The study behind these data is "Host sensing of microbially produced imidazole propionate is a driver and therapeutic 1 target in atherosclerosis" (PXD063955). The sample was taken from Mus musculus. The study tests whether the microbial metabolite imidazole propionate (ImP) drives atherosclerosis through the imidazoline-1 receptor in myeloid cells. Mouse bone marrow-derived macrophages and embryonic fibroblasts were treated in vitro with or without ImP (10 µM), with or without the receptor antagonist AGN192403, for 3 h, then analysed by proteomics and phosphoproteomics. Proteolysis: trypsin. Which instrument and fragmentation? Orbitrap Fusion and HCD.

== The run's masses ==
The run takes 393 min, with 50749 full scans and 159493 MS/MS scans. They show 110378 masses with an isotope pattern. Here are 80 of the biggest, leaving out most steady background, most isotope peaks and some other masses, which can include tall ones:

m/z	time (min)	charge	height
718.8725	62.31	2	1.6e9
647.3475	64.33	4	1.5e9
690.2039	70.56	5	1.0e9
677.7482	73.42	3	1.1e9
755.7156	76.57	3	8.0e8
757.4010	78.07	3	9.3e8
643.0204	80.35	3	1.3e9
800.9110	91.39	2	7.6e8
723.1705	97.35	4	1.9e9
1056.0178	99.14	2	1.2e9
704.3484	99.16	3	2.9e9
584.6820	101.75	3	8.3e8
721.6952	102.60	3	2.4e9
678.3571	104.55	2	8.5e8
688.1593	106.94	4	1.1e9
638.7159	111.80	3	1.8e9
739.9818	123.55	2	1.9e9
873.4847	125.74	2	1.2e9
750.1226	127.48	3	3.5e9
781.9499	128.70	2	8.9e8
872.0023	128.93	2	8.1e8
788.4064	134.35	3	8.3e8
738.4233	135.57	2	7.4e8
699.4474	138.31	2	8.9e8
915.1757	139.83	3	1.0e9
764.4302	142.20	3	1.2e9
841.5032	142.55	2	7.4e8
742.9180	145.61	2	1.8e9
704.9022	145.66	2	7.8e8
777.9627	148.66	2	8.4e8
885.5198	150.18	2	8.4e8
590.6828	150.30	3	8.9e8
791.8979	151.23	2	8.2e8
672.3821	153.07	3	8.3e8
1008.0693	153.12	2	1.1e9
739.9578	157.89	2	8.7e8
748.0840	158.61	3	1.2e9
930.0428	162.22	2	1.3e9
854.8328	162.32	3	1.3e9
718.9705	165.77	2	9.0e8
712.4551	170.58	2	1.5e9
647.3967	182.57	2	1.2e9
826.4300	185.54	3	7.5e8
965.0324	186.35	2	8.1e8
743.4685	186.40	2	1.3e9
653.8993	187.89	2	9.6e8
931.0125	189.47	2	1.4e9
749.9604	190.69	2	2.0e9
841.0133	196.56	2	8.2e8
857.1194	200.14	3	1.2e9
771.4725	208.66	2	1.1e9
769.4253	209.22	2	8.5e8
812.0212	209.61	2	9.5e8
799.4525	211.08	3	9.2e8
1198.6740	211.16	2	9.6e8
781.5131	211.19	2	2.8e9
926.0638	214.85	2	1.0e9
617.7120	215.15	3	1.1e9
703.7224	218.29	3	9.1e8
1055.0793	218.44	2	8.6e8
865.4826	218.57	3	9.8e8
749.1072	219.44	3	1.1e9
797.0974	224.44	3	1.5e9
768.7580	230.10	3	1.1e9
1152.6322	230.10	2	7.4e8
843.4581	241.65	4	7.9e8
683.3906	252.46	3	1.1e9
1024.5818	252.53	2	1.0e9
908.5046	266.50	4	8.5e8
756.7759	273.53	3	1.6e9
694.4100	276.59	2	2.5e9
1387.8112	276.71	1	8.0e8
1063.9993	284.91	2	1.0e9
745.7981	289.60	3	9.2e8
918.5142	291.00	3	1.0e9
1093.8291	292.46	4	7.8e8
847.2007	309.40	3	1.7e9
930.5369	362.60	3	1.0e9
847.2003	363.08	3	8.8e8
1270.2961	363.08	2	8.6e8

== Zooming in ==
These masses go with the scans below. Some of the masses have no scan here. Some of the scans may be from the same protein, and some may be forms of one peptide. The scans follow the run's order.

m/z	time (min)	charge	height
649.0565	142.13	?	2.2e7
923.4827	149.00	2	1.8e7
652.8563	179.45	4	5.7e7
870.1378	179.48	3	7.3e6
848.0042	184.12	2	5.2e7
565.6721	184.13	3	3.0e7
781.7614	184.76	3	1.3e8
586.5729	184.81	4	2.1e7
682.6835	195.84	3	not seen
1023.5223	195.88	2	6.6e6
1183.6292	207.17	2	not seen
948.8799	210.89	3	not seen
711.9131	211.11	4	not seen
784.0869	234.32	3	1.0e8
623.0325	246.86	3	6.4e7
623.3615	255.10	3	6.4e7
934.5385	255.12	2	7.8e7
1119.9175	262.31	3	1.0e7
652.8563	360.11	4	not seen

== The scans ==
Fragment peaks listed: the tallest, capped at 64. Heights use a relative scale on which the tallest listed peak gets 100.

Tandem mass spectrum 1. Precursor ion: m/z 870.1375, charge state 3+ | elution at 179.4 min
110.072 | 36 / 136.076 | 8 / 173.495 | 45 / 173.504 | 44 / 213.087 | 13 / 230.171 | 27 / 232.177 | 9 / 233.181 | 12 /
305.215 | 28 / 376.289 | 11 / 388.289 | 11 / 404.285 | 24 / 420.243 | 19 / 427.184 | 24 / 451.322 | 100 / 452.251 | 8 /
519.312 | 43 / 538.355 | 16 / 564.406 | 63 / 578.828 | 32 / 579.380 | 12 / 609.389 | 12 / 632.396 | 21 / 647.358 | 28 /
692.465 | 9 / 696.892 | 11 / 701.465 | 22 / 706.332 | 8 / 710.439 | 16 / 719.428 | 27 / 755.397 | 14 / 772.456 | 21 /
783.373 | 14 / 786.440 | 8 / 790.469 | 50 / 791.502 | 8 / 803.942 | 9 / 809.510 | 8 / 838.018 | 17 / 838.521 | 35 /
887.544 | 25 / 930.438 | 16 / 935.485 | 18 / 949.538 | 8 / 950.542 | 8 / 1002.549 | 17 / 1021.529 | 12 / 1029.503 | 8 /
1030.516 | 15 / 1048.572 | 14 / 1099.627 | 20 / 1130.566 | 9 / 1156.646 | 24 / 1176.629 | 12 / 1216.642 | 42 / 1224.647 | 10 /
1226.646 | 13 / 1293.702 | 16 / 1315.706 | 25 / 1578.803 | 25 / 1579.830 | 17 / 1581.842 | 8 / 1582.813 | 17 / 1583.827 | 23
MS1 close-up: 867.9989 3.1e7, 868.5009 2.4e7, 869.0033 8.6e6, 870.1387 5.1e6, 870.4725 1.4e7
Annotation:
imm H: 110.07
internal PD: 213.09
cleaved tag: 305.22
a(1): 376.29
b(1): 404.29
internal PDVD: 427.18
y(1): 451.32
b(2): 519.31
y(2): 564.41
y(7)^2: 578.83
b(3): 632.40
y(8)^2: 647.36
y(9)^2: 696.89
y(3): 701.47
b(4): 719.43
b(12)^2: 755.40
b(5)-H2O: 772.46
b(5): 790.47
y(11)^2: 803.94
y(4): 887.54
b(7): 1002.55
y(6): 1099.63
y(7): 1156.65
b(9): 1216.64
y(8): 1293.70
b(10): 1315.71
Call: (tmtpro)-VDISAPDVDVHGPDWHLK(tmtpro)
Confidence: 99%
Protein: AHNAK nucleoprotein (Ahnak, E9Q616)
Likely co-fragmented peptide: (tmtpro)-DMTMFVTASK(tmtpro) (2+), giving y(2) 538.36, y(3) 609.39, y(4) 710.44, b(4) 783.37, y(5) 809.51, b(5) 930.44, b(7) 1130.57

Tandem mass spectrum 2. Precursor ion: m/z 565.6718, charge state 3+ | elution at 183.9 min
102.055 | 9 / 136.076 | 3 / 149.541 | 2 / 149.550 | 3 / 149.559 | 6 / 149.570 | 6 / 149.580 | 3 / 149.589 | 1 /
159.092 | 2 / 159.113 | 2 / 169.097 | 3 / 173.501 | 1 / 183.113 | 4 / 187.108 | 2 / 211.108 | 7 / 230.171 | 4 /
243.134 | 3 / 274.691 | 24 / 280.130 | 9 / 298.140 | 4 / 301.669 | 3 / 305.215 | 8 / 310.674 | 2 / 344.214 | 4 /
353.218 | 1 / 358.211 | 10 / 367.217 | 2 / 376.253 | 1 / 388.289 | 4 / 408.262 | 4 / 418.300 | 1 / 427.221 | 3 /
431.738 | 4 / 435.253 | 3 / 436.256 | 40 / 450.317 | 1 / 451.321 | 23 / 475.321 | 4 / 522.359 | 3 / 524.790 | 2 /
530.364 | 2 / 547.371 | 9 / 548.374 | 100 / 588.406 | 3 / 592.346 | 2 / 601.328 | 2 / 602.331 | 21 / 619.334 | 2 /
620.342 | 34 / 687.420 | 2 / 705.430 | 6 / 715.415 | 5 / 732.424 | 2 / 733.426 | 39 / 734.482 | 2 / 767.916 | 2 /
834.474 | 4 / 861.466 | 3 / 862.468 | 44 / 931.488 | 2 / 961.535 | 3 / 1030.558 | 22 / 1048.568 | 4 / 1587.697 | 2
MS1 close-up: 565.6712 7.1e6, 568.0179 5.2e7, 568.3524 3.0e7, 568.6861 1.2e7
Annotation:
imm E: 102.06
internal VS-CO: 159.11
internal VS-H2O: 169.10
internal VS: 187.11
internal LE: 243.13
y(2)^2: 274.69
cleaved tag: 305.22
a(1): 408.26
internal PSLE: 427.22
b(1): 436.26
y(1): 451.32
y(2)-H2O: 530.36
y(2): 548.37
a(3): 592.35
b(3)-H2O: 602.33
b(3): 620.34
a(4): 705.43
b(4)-H2O: 715.42
b(4): 733.43
y(4): 734.48
a(5): 834.47
b(5): 862.47
b(6): 961.54
b(7)-H2O: 1030.56
b(7): 1048.57
Call: (tmtpro)-MPSLEVSVPK(tmtpro)
Confidence: 99%
Protein: AHNAK nucleoprotein (Ahnak, E9Q616)

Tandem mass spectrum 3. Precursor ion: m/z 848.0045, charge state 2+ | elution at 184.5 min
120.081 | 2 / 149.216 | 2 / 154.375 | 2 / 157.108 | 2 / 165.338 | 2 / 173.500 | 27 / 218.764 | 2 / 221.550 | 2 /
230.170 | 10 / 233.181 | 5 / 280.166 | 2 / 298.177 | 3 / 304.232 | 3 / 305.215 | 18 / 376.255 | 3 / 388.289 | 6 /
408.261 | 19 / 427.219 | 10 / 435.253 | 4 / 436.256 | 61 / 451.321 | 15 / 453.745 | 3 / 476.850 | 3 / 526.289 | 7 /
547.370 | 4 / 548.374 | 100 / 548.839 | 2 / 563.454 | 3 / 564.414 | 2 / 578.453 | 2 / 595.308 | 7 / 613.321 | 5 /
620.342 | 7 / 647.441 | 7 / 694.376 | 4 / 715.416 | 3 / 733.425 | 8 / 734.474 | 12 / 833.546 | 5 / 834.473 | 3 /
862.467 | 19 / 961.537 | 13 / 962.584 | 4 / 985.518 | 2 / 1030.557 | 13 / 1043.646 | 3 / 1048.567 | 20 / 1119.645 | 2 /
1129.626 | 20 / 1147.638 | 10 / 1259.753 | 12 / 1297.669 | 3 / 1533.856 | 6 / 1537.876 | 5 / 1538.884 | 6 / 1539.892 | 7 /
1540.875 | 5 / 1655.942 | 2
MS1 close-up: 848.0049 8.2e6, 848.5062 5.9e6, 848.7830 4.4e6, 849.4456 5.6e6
Same neutral mass as scan 2, in a different charge state. Recurring here: that scan's b(3), b(4), b(5), b(6), b(7), y(1), y(2) and y(4).
Annotation:
internal PSL-H2O: 280.17
internal PSL: 298.18
cleaved tag: 305.22
a(1): 408.26
internal PSLE: 427.22
b(1): 436.26
y(1): 451.32
internal PSLEV: 526.29
y(2): 548.37
internal PSLEVS: 613.32
b(3): 620.34
y(3): 647.44
b(4)-H2O: 715.42
b(4): 733.43
y(4): 734.47
y(5): 833.55
a(5): 834.47
b(5): 862.47
b(6): 961.54
y(6): 962.58
b(7)-H2O: 1030.56
b(7): 1048.57
a(8): 1119.65
b(8)-H2O: 1129.63
b(8): 1147.64
y(9): 1259.75
Call: (tmtpro)-MPSLEVSVPK(tmtpro)
Confidence: 99%
Protein: AHNAK nucleoprotein (Ahnak, E9Q616)

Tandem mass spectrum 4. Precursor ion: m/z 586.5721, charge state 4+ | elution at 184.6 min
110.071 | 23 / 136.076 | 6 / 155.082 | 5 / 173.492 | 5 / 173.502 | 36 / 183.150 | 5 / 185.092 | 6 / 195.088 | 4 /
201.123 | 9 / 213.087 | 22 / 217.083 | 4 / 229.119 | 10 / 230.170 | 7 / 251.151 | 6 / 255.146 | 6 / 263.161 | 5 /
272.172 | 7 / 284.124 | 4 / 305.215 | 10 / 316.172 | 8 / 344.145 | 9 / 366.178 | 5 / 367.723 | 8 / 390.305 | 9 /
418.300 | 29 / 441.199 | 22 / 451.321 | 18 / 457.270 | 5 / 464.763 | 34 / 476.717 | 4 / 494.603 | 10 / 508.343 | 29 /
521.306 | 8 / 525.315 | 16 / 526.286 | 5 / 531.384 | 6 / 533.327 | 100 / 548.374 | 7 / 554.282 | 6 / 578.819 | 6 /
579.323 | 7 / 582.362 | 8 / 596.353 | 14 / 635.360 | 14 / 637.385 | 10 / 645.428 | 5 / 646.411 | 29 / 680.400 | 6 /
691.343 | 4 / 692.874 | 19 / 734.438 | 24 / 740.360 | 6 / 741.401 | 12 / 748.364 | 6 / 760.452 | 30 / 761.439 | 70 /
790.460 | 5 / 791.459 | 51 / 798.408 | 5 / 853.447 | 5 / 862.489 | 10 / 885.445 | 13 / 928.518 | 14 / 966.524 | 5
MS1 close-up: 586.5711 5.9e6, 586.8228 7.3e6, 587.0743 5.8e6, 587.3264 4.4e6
Annotation:
imm H: 110.07
internal GP: 155.08
internal PD-CO: 185.09
internal HG: 195.09
internal DI-CO: 201.12
internal PD: 213.09
internal DT: 217.08
internal DI: 229.12
internal IH: 251.15
internal GPE: 284.12
cleaved tag: 305.22
internal DID: 344.15
internal DIH: 366.18
y(4)^2: 367.72
a(1): 390.31
b(1): 418.30
internal PDID: 441.20
y(1): 451.32
y(6)^2: 464.76
y(11)^3: 494.60
y(2): 508.34
y(7)^2: 521.31
b(2): 533.33
internal PDIDI: 554.28
y(8)^2: 578.82
y(8)^2 isotope: 579.32
y(9)^2: 635.36
y(3): 637.39
b(3): 646.41
internal PDIDIH: 691.34
y(10)^2: 692.87
y(4): 734.44
y(11)^2: 741.40
b(4): 761.44
y(5): 791.46
b(5): 862.49
y(6): 928.52
Call: (tmtpro)-LDIDTPDIDIHGPEGK(tmtpro)
Confidence: 99%
Protein: AHNAK nucleoprotein (Ahnak, E9Q616)

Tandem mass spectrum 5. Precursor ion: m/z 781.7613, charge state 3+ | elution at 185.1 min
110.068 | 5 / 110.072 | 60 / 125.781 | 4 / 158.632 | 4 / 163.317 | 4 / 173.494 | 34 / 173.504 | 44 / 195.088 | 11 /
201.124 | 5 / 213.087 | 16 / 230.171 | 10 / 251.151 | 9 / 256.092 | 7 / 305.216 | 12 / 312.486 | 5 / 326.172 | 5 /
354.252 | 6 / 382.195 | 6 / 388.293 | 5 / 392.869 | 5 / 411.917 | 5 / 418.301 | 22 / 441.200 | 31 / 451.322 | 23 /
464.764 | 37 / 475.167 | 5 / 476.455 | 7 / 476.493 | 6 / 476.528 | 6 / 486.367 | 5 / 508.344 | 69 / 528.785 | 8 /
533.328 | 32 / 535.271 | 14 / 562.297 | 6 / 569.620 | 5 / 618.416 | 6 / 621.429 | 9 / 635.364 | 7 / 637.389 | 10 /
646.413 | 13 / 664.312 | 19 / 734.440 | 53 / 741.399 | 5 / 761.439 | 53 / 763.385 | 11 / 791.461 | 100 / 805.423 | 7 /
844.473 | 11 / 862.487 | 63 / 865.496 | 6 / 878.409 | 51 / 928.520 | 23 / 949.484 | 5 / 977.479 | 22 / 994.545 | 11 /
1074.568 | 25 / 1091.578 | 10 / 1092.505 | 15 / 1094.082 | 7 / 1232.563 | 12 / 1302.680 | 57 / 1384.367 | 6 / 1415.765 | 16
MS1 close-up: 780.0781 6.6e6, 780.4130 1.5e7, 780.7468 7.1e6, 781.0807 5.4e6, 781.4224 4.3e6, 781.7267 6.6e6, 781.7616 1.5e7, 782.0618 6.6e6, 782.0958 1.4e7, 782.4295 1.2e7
The same neutral mass as scan 4, at another charge. Recurring here: scan 4's y(2), y(3), y(4), y(5), y(6), y(6)^2, y(9)^2 and y(11)^2.
Annotation:
imm H: 110.07
internal HG: 195.09
internal PD: 213.09
internal IH: 251.15
cleaved tag: 305.22
internal PDI: 326.17
b(1): 418.30
internal PDID: 441.20
y(1): 451.32
y(6)^2: 464.76
y(2): 508.34
b(2): 533.33
a(3): 618.42
y(9)^2: 635.36
y(3): 637.39
b(3): 646.41
y(4): 734.44
y(11)^2: 741.40
b(4): 761.44
y(5): 791.46
b(12)^2: 805.42
b(5)-H2O: 844.47
b(5): 862.49
y(6): 928.52
b(7): 1074.57
b(9): 1302.68
b(10): 1415.77
Call: (tmtpro)-LDIDTPDIDIHGPEGK(tmtpro)
Confidence: 99%
Protein: AHNAK nucleoprotein (Ahnak, E9Q616)

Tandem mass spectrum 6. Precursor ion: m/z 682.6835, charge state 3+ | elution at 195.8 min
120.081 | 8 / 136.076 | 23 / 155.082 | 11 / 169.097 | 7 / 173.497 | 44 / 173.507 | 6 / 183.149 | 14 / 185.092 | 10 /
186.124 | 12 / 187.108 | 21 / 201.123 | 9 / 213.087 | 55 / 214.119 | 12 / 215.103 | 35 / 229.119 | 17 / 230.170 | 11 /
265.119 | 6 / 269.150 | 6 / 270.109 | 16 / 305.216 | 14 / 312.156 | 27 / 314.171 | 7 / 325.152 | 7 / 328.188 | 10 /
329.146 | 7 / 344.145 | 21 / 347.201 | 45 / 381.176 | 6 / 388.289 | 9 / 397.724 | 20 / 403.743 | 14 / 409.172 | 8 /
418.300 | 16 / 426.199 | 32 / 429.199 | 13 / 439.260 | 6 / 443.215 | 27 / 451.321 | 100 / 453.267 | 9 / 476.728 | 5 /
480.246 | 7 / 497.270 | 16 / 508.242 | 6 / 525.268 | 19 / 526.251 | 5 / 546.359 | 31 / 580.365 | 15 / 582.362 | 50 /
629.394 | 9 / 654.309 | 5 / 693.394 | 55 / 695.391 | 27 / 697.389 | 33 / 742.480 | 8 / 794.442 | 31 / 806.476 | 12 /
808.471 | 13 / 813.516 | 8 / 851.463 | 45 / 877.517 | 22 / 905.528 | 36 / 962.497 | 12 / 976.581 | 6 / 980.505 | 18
Annotation:
a(2): 187.11
b(2): 215.10
internal GPD: 270.11
cleaved tag: 305.22
internal DVP: 312.16
b(3): 328.19
internal DVN: 329.15
internal DID: 344.15
y(4)^2: 397.72
internal PDVN: 426.20
b(4): 443.22
y(1): 451.32
internal PDVNV: 525.27
y(2): 582.36
internal PDVNVE: 654.31
y(3): 697.39
y(4): 794.44
y(5): 851.46
y(6)-H2O: 962.50
y(6): 980.51
Call: VDIDVPDVNVEGPDMK(tmtpro)
Confidence: 99%
Protein: AHNAK nucleoprotein (Ahnak, E9Q616)

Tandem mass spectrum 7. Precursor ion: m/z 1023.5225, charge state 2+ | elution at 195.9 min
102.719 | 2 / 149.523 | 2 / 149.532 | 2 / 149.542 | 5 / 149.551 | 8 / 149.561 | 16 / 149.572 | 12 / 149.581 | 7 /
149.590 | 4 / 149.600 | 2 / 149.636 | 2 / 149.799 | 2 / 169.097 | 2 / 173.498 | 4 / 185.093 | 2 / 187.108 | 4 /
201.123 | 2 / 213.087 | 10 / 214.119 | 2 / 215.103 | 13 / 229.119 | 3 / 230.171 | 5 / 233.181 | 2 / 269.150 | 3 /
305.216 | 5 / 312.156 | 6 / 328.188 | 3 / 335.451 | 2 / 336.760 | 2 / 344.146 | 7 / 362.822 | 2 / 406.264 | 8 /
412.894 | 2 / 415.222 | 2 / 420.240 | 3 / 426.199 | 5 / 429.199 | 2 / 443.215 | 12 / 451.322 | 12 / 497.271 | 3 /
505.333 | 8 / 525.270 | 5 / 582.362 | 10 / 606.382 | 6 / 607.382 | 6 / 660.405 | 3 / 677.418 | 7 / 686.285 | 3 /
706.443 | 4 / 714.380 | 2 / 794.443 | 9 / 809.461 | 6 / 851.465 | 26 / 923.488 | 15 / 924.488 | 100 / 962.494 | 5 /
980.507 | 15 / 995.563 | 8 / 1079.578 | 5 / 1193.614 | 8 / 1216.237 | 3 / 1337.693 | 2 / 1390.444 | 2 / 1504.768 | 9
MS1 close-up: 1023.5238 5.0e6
Same neutral mass as scan 6, at another charge and at about the same time. The peaks in common include that scan's b(2), b(3), b(4), y(1), y(2), y(4), y(5) and y(6).
Annotation:
a(2): 187.11
b(2): 215.10
cleaved tag: 305.22
internal DVP: 312.16
b(3): 328.19
internal DID: 344.15
a(4): 415.22
internal PDVN: 426.20
b(4): 443.22
y(1): 451.32
internal PDVNV: 525.27
y(2): 582.36
y(4): 794.44
y(5): 851.47
y(6)-H2O: 962.49
y(6): 980.51
y(7): 1079.58
y(8): 1193.61
y(11): 1504.77
Call: VDIDVPDVNVEGPDMK(tmtpro)
Confidence: 99%
Protein: AHNAK nucleoprotein (Ahnak, E9Q616)

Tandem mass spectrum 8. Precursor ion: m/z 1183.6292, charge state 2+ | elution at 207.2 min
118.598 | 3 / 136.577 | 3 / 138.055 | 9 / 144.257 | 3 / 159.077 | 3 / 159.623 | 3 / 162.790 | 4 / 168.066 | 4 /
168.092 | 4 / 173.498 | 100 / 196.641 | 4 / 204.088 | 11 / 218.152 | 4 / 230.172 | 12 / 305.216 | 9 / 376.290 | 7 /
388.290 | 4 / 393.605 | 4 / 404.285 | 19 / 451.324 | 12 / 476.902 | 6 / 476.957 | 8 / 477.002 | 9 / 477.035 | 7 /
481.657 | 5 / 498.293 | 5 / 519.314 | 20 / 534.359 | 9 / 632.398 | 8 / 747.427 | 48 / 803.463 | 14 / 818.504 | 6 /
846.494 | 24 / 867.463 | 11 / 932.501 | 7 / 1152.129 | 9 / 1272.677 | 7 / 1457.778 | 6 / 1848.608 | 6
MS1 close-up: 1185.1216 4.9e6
Annotation:
cleaved tag: 305.22
a(1): 376.29
b(1): 404.29
y(1): 451.32
b(2): 519.31
y(2)-CH4SO: 534.36
b(3): 632.40
b(4): 747.43
y(5)-CH4SO: 803.46
a(5): 818.50
b(5): 846.49
y(5): 867.46
Call: (tmtpro)-VDIDVPDVNVEGPDM(ox)K(tmtpro)
Confidence: 90%
Protein: AHNAK nucleoprotein (Ahnak, E9Q616)

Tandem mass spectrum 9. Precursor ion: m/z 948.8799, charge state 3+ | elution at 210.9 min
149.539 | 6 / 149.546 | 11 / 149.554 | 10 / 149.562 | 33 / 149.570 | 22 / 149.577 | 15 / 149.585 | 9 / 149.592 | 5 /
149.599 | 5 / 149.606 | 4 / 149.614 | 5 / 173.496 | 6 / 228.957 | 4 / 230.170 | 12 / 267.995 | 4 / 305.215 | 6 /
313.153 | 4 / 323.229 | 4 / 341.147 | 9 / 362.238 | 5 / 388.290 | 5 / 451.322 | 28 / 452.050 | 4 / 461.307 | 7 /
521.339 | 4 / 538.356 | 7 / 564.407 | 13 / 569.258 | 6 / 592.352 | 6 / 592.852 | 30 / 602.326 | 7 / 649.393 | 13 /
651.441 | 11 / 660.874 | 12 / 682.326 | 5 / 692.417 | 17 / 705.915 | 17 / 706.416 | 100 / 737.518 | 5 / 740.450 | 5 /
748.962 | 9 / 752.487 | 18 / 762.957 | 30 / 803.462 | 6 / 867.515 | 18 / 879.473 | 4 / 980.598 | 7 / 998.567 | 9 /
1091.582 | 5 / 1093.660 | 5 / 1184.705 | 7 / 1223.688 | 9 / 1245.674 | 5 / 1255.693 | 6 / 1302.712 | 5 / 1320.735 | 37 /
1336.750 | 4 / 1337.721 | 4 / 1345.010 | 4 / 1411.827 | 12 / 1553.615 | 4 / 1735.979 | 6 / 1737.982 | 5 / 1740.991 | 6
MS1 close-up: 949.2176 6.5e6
Annotation:
cleaved tag: 305.22
internal PGGE: 341.15
y(1): 451.32
y(2): 564.41
internal PGGEID: 569.26
b(5)^2: 592.85
b(6)^2: 649.39
y(3): 651.44
y(10)^2: 660.87
b(7)^2: 706.42
b(1): 737.52
y(4): 752.49
b(8)^2: 762.96
y(5): 867.52
y(6): 980.60
b(5): 1184.71
y(9): 1223.69
y(10): 1320.74
b(7): 1411.83
Call: (tmtpro)-K(tmtpro)QGFDLNIPGGEIDTSLK(tmtpro)
Confidence: 99%
Protein: AHNAK nucleoprotein (Ahnak, E9Q616)

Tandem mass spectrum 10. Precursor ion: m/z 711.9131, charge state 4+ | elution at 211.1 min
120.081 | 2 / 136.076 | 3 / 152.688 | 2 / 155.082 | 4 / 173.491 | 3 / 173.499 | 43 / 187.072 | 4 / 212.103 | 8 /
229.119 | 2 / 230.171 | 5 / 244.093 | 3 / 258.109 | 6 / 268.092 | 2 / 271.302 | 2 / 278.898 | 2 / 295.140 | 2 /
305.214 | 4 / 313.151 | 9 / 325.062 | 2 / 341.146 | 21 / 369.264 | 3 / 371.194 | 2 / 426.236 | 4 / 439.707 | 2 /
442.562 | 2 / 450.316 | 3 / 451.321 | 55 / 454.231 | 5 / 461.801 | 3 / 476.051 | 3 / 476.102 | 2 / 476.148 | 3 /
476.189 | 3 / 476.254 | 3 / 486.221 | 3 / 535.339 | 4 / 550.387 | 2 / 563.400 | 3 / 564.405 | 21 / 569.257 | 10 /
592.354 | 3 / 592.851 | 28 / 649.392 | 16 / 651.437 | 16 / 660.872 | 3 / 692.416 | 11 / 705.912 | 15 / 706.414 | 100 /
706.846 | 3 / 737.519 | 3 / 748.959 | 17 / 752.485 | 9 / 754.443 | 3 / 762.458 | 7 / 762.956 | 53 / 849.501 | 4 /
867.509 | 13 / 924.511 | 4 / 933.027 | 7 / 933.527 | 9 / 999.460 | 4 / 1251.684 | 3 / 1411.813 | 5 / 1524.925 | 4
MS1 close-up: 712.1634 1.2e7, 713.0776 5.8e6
The same neutral mass as scan 9, in a different charge state and at about the same time. Recurring here: scan 9's b(7)^2, b(8)^2, y(1), y(2), y(3), y(4), y(5) and y(10)^2.
Annotation:
imm F: 120.08
internal PG: 155.08
internal GE: 187.07
internal PGG: 212.10
internal DL: 229.12
internal GGE: 244.09
cleaved tag: 305.21
internal PGGE: 341.15
b(1)^2: 369.26
y(1): 451.32
internal PGGEI: 454.23
b(3)^2: 461.80
b(4)^2: 535.34
y(2): 564.41
internal PGGEID: 569.26
b(5)^2: 592.85
b(6)^2: 649.39
y(3): 651.44
y(10)^2: 660.87
b(7)^2: 706.41
b(1): 737.52
y(4): 752.49
b(8)-NH3^2: 754.44
b(8)^2: 762.96
y(5)-H2O: 849.50
y(5): 867.51
b(12)-NH3^2: 924.51
b(12)^2: 933.03
b(12)^2 isotope: 933.53
b(7): 1411.81
Call: (tmtpro)-K(tmtpro)QGFDLNIPGGEIDTSLK(tmtpro)
Confidence: 99%
Protein: AHNAK nucleoprotein (Ahnak, E9Q616)

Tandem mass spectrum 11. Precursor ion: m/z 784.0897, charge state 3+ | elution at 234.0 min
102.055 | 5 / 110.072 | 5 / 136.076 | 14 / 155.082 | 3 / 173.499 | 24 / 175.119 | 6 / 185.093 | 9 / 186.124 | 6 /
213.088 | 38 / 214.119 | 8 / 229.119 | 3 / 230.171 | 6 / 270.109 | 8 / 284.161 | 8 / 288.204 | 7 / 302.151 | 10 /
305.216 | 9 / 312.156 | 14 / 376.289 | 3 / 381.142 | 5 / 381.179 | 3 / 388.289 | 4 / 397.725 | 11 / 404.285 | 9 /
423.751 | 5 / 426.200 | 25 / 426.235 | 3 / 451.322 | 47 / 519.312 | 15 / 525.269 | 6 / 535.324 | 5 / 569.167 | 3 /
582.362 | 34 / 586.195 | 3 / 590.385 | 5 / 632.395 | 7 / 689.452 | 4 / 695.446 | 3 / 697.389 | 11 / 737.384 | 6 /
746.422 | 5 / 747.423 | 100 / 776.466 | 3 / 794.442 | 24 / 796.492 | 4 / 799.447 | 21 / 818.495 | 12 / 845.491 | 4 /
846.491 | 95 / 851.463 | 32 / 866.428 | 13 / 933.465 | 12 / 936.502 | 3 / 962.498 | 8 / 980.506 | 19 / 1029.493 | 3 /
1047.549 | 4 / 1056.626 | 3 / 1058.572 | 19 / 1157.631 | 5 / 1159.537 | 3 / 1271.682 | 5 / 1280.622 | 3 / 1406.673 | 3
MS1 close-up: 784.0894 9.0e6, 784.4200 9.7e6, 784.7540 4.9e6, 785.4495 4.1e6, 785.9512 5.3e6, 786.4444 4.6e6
Against scan 7, the neutral mass is about 304.22 Da heavier. Recurring here: that scan's y(1), y(2), y(4), y(5) and y(6). Moved by the same mass: scan 7's b(2) to 519.31, b(3) to 632.40, b(4) to 747.42.
Annotation:
imm E: 102.06
internal GP: 155.08
internal PD-CO: 185.09
internal VN-CO: 186.12
internal PD: 213.09
internal VN: 214.12
internal DI: 229.12
internal GPD: 270.11
cleaved tag: 305.22
internal DVP: 312.16
a(1): 376.29
y(4)^2: 397.73
b(1): 404.29
internal PDVN: 426.20
y(5)^2: 426.24
y(1): 451.32
b(2): 519.31
internal PDVNV: 525.27
y(2): 582.36
b(3): 632.40
y(3): 697.39
b(4): 747.42
y(4): 794.44
a(5): 818.50
b(5): 846.49
y(5): 851.46
y(6)-H2O: 962.50
y(6): 980.51
b(7): 1058.57
b(8): 1157.63
b(9): 1271.68
Call: (tmtpro)-VDIDVPDVNVEGPDMK(tmtpro)
Confidence: 99%
Protein: AHNAK nucleoprotein (Ahnak, E9Q616)

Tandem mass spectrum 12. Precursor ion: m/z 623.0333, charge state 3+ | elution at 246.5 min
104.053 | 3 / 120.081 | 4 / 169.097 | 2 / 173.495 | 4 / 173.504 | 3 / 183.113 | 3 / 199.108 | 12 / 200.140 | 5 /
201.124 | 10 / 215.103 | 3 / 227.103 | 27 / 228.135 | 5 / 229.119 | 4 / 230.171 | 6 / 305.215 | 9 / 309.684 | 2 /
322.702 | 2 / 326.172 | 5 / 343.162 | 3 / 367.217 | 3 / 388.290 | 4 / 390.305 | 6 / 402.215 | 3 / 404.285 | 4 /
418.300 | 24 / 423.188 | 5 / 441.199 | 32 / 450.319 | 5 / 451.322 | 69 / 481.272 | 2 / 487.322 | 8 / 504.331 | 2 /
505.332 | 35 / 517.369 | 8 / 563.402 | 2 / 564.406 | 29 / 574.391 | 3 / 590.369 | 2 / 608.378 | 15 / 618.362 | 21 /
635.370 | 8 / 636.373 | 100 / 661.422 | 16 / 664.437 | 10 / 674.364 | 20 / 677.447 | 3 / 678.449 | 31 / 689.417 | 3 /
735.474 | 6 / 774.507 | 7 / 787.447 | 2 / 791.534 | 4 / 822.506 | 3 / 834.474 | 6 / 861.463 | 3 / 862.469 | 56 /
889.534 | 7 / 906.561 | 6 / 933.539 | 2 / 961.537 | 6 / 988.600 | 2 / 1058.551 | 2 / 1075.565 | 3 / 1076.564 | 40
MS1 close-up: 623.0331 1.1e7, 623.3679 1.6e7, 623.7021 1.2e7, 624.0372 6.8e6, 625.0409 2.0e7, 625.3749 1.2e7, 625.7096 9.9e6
Annotation:
imm M: 104.05
internal PE-CO: 199.11
internal LN-CO: 200.14
internal EV-CO: 201.12
internal VD: 215.10
internal PE: 227.10
internal LN: 228.14
internal EV: 229.12
cleaved tag: 305.22
internal PEV: 326.17
internal DLN: 343.16
a(1): 390.31
b(1): 418.30
internal PEVD: 441.20
y(1): 451.32
b(2)-H2O: 487.32
b(2): 505.33
y(2): 564.41
a(3): 608.38
b(3)-H2O: 618.36
b(3): 636.37
y(3)-NH3: 661.42
y(3): 678.45
y(4)-NH3: 774.51
y(4): 791.53
a(5): 834.47
b(5): 862.47
y(5)-NH3: 889.53
y(5): 906.56
a(6): 933.54
b(6): 961.54
y(6)-NH3: 988.60
b(7)-H2O: 1058.55
b(7): 1076.56
Call: (tmtpro)-ISMPEVDLNLK(tmtpro)
Confidence: 99%
Protein: AHNAK nucleoprotein (Ahnak, E9Q616)
Likely co-fragmented peptide: (tmtpro)-VLFASQEIPASPFR (3+), giving b(2) 517.37, b(3) 664.44, y(6) 674.36, b(4) 735.47, y(7) 787.45, b(5) 822.51

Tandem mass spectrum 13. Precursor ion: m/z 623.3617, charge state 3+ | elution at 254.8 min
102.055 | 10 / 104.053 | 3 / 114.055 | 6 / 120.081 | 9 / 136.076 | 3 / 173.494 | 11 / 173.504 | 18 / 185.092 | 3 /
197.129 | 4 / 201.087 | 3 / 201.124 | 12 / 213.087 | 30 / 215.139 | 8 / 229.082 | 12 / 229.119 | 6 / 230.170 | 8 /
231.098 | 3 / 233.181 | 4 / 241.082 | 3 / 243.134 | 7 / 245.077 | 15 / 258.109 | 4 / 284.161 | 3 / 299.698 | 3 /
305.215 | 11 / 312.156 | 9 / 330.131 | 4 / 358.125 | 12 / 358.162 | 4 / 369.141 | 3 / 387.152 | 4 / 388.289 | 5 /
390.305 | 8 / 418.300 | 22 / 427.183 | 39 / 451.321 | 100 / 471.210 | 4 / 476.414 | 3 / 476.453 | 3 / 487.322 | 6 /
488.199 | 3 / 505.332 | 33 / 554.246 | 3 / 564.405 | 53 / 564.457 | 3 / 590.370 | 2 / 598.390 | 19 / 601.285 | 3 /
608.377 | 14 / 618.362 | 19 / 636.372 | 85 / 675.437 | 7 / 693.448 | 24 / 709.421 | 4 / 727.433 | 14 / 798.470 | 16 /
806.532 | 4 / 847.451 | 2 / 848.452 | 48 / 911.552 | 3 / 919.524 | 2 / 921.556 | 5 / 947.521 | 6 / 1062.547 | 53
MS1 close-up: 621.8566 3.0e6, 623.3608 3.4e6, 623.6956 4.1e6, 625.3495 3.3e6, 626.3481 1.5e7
Annotation:
imm E: 102.06
imm M: 104.05
internal PD-CO: 185.09
internal DL-CO: 201.12
internal PD: 213.09
internal LE-CO: 215.14
internal DL: 229.12
internal LE: 243.13
cleaved tag: 305.22
internal PDV: 312.16
internal DVD: 330.13
internal DLE: 358.16
a(1): 390.31
b(1): 418.30
internal PDVD: 427.18
y(1): 451.32
b(2)-H2O: 487.32
b(2): 505.33
y(2): 564.41
a(3): 608.38
b(3)-H2O: 618.36
b(3): 636.37
y(3)-H2O: 675.44
y(3): 693.45
y(4): 806.53
b(5): 848.45
a(6): 919.52
y(5): 921.56
b(6): 947.52
b(7): 1062.55
Call: (tmtpro)-ISMPDVDLELK(tmtpro)
Confidence: 99%
Protein: AHNAK nucleoprotein (Ahnak, E9Q616)

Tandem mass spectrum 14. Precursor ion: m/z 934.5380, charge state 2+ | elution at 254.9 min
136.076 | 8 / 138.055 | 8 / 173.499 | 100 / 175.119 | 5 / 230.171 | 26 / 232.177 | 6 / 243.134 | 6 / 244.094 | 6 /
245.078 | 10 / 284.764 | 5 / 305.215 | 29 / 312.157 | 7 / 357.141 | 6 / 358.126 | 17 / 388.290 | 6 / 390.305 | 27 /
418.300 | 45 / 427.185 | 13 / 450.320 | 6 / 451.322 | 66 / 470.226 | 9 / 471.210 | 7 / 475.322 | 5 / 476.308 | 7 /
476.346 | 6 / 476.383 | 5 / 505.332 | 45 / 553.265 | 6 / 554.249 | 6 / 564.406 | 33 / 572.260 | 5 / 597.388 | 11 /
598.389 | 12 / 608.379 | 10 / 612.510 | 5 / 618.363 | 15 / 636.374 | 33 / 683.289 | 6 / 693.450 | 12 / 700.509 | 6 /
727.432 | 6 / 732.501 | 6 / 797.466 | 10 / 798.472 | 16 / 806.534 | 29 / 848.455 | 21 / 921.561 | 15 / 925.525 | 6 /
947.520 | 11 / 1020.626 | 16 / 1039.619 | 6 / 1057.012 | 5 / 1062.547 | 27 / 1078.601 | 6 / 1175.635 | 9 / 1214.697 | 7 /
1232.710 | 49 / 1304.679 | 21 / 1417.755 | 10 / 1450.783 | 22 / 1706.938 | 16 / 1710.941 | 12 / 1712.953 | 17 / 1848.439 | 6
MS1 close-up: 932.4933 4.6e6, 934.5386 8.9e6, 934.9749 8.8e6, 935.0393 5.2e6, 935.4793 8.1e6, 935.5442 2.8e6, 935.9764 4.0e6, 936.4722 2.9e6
Same neutral mass as scan 13, in a different charge state and at about the same time. The peaks in common include that scan's b(5), b(6), b(7), y(1), y(2), y(3), y(4) and y(5).
Annotation:
internal LE: 243.13
cleaved tag: 305.22
internal PDV: 312.16
a(1): 390.31
b(1): 418.30
internal PDVD: 427.19
y(1): 451.32
b(2): 505.33
y(2): 564.41
a(3): 608.38
b(3)-H2O: 618.36
b(3): 636.37
y(3): 693.45
y(4): 806.53
b(5): 848.46
y(5): 921.56
b(6): 947.52
y(6): 1020.63
b(7): 1062.55
b(8): 1175.64
y(8)-H2O: 1214.70
y(8): 1232.71
b(9): 1304.68
b(10): 1417.76
y(10): 1450.78
Call: (tmtpro)-ISMPDVDLELK(tmtpro)
Confidence: 99%
Protein: AHNAK nucleoprotein (Ahnak, E9Q616)

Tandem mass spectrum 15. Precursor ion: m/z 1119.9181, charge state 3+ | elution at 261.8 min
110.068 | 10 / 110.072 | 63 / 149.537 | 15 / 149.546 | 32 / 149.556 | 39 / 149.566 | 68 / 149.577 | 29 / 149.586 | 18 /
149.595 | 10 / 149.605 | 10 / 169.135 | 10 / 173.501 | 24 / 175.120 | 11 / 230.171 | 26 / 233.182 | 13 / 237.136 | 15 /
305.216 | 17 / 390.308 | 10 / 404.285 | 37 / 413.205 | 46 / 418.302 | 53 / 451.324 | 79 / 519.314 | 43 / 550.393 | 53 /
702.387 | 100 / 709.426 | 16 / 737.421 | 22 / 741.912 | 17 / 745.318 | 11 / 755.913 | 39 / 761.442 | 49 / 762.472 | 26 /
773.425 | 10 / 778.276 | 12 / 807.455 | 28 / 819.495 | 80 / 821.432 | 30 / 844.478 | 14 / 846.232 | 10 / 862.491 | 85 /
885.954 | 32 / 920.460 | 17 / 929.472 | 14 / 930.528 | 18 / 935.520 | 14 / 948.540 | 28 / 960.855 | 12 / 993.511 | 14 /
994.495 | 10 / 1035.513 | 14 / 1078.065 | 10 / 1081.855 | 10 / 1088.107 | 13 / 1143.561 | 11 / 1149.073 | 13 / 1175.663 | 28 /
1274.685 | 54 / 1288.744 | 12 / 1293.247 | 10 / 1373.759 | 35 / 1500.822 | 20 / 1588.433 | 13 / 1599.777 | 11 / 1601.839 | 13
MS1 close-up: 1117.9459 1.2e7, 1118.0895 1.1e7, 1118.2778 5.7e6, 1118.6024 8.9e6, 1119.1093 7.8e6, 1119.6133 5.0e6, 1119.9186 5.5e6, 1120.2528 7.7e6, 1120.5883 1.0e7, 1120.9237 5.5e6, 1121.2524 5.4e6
Annotation:
imm H: 110.07
internal VH: 237.14
cleaved tag: 305.22
b(1): 404.29
internal PSLD: 413.21
y(1): 451.32
b(2): 519.31
y(2): 550.39
y(10)^2: 702.39
y(11)-H2O^2: 741.91
b(11)^2: 755.91
b(4): 761.44
y(4): 762.47
y(5): 819.50
b(12)^2: 821.43
b(5)-H2O: 844.48
b(5): 862.49
b(13)^2: 885.95
b(14)-H2O^2: 920.46
b(14)^2: 929.47
y(6)-H2O: 930.53
y(6): 948.54
b(16)^2: 1035.51
b(18)^2: 1149.07
y(8): 1175.66
b(9): 1274.69
y(9): 1288.74
b(10): 1373.76
y(11): 1500.82
Call: (tmtpro)-VDLETPSLDVHMESPDINIEGPDVK(tmtpro)
Confidence: 99%
Protein: AHNAK nucleoprotein (Ahnak, E9Q616)

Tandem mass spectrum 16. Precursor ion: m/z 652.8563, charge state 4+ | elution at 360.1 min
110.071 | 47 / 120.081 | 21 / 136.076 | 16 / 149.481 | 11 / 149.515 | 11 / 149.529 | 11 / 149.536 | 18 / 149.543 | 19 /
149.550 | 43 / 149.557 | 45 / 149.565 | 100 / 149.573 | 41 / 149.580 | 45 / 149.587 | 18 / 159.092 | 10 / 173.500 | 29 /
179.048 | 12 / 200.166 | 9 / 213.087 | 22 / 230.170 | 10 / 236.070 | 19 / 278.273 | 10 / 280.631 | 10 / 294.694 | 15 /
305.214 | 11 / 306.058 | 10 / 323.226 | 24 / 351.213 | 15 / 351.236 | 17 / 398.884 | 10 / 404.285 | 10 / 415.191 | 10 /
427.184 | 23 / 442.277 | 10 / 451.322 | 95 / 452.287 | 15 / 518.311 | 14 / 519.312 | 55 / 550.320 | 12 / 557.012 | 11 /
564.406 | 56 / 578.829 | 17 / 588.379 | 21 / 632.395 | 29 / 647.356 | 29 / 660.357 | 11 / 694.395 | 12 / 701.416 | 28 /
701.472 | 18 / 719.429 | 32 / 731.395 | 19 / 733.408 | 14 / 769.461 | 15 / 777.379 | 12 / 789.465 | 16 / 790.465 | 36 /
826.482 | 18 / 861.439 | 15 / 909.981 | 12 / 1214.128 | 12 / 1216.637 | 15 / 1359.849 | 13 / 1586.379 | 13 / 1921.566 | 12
The same neutral mass as scan 1, in a different charge state, but 181 min later. The peaks in common include scan 1's b(4), b(5), b(9), y(1), y(2), y(3), y(7)^2 and y(8)^2.
Annotation:
imm H: 110.07
imm W: 159.09
cleaved tag: 305.21
y(3)^2: 351.24
b(1): 404.29
internal PDVD: 427.18
y(1): 451.32
b(2): 519.31
y(6)^2: 550.32
y(2): 564.41
y(7)^2: 578.83
b(3): 632.40
y(8)^2: 647.36
b(4)-H2O: 701.42
y(3): 701.47
b(4): 719.43
b(5): 790.47
b(14)^2: 861.44
y(13)^2: 909.98
b(9): 1216.64
Call: (tmtpro)-VDISAPDVDVHGPDWHLK(tmtpro)
Confidence: 99%
Protein: AHNAK nucleoprotein (Ahnak, E9Q616)

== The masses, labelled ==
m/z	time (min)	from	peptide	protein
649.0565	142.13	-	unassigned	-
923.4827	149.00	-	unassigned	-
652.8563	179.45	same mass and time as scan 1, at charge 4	(tmtpro)-VDISAPDVDVHGPDWHLK(tmtpro)	Ahnak
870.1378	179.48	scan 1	(tmtpro)-VDISAPDVDVHGPDWHLK(tmtpro)	Ahnak
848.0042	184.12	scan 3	(tmtpro)-MPSLEVSVPK(tmtpro)	Ahnak
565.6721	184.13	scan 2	(tmtpro)-MPSLEVSVPK(tmtpro)	Ahnak
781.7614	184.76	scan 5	(tmtpro)-LDIDTPDIDIHGPEGK(tmtpro)	Ahnak
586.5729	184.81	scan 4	(tmtpro)-LDIDTPDIDIHGPEGK(tmtpro)	Ahnak
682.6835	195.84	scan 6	VDIDVPDVNVEGPDMK(tmtpro)	Ahnak
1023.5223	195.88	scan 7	VDIDVPDVNVEGPDMK(tmtpro)	Ahnak
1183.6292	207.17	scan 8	(tmtpro)-VDIDVPDVNVEGPDM(ox)K(tmtpro)	Ahnak
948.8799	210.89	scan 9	(tmtpro)-K(tmtpro)QGFDLNIPGGEIDTSLK(tmtpro)	Ahnak
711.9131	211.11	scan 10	(tmtpro)-K(tmtpro)QGFDLNIPGGEIDTSLK(tmtpro)	Ahnak
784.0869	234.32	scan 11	(tmtpro)-VDIDVPDVNVEGPDMK(tmtpro)	Ahnak
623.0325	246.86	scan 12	(tmtpro)-ISMPEVDLNLK(tmtpro)	Ahnak
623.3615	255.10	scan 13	(tmtpro)-ISMPDVDLELK(tmtpro)	Ahnak
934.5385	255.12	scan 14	(tmtpro)-ISMPDVDLELK(tmtpro)	Ahnak
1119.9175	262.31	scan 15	(tmtpro)-VDLETPSLDVHMESPDINIEGPDVK(tmtpro)	Ahnak
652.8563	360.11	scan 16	(tmtpro)-VDISAPDVDVHGPDWHLK(tmtpro)	Ahnak

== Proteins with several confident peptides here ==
- Scans 1, 2, 3, 4, 5, 6, 7, 8, 9, 10, 11, 12, 13, 14, 15 and 16: 8 peptides of AHNAK nucleoprotein (Ahnak, E9Q616). These scans cover residues 4338-4353, 4371-4381, 4412-4429, 4594-4609, 4627-4637, 4684-4693, 4727-4751 and 4819-4836 of its 5656 residues.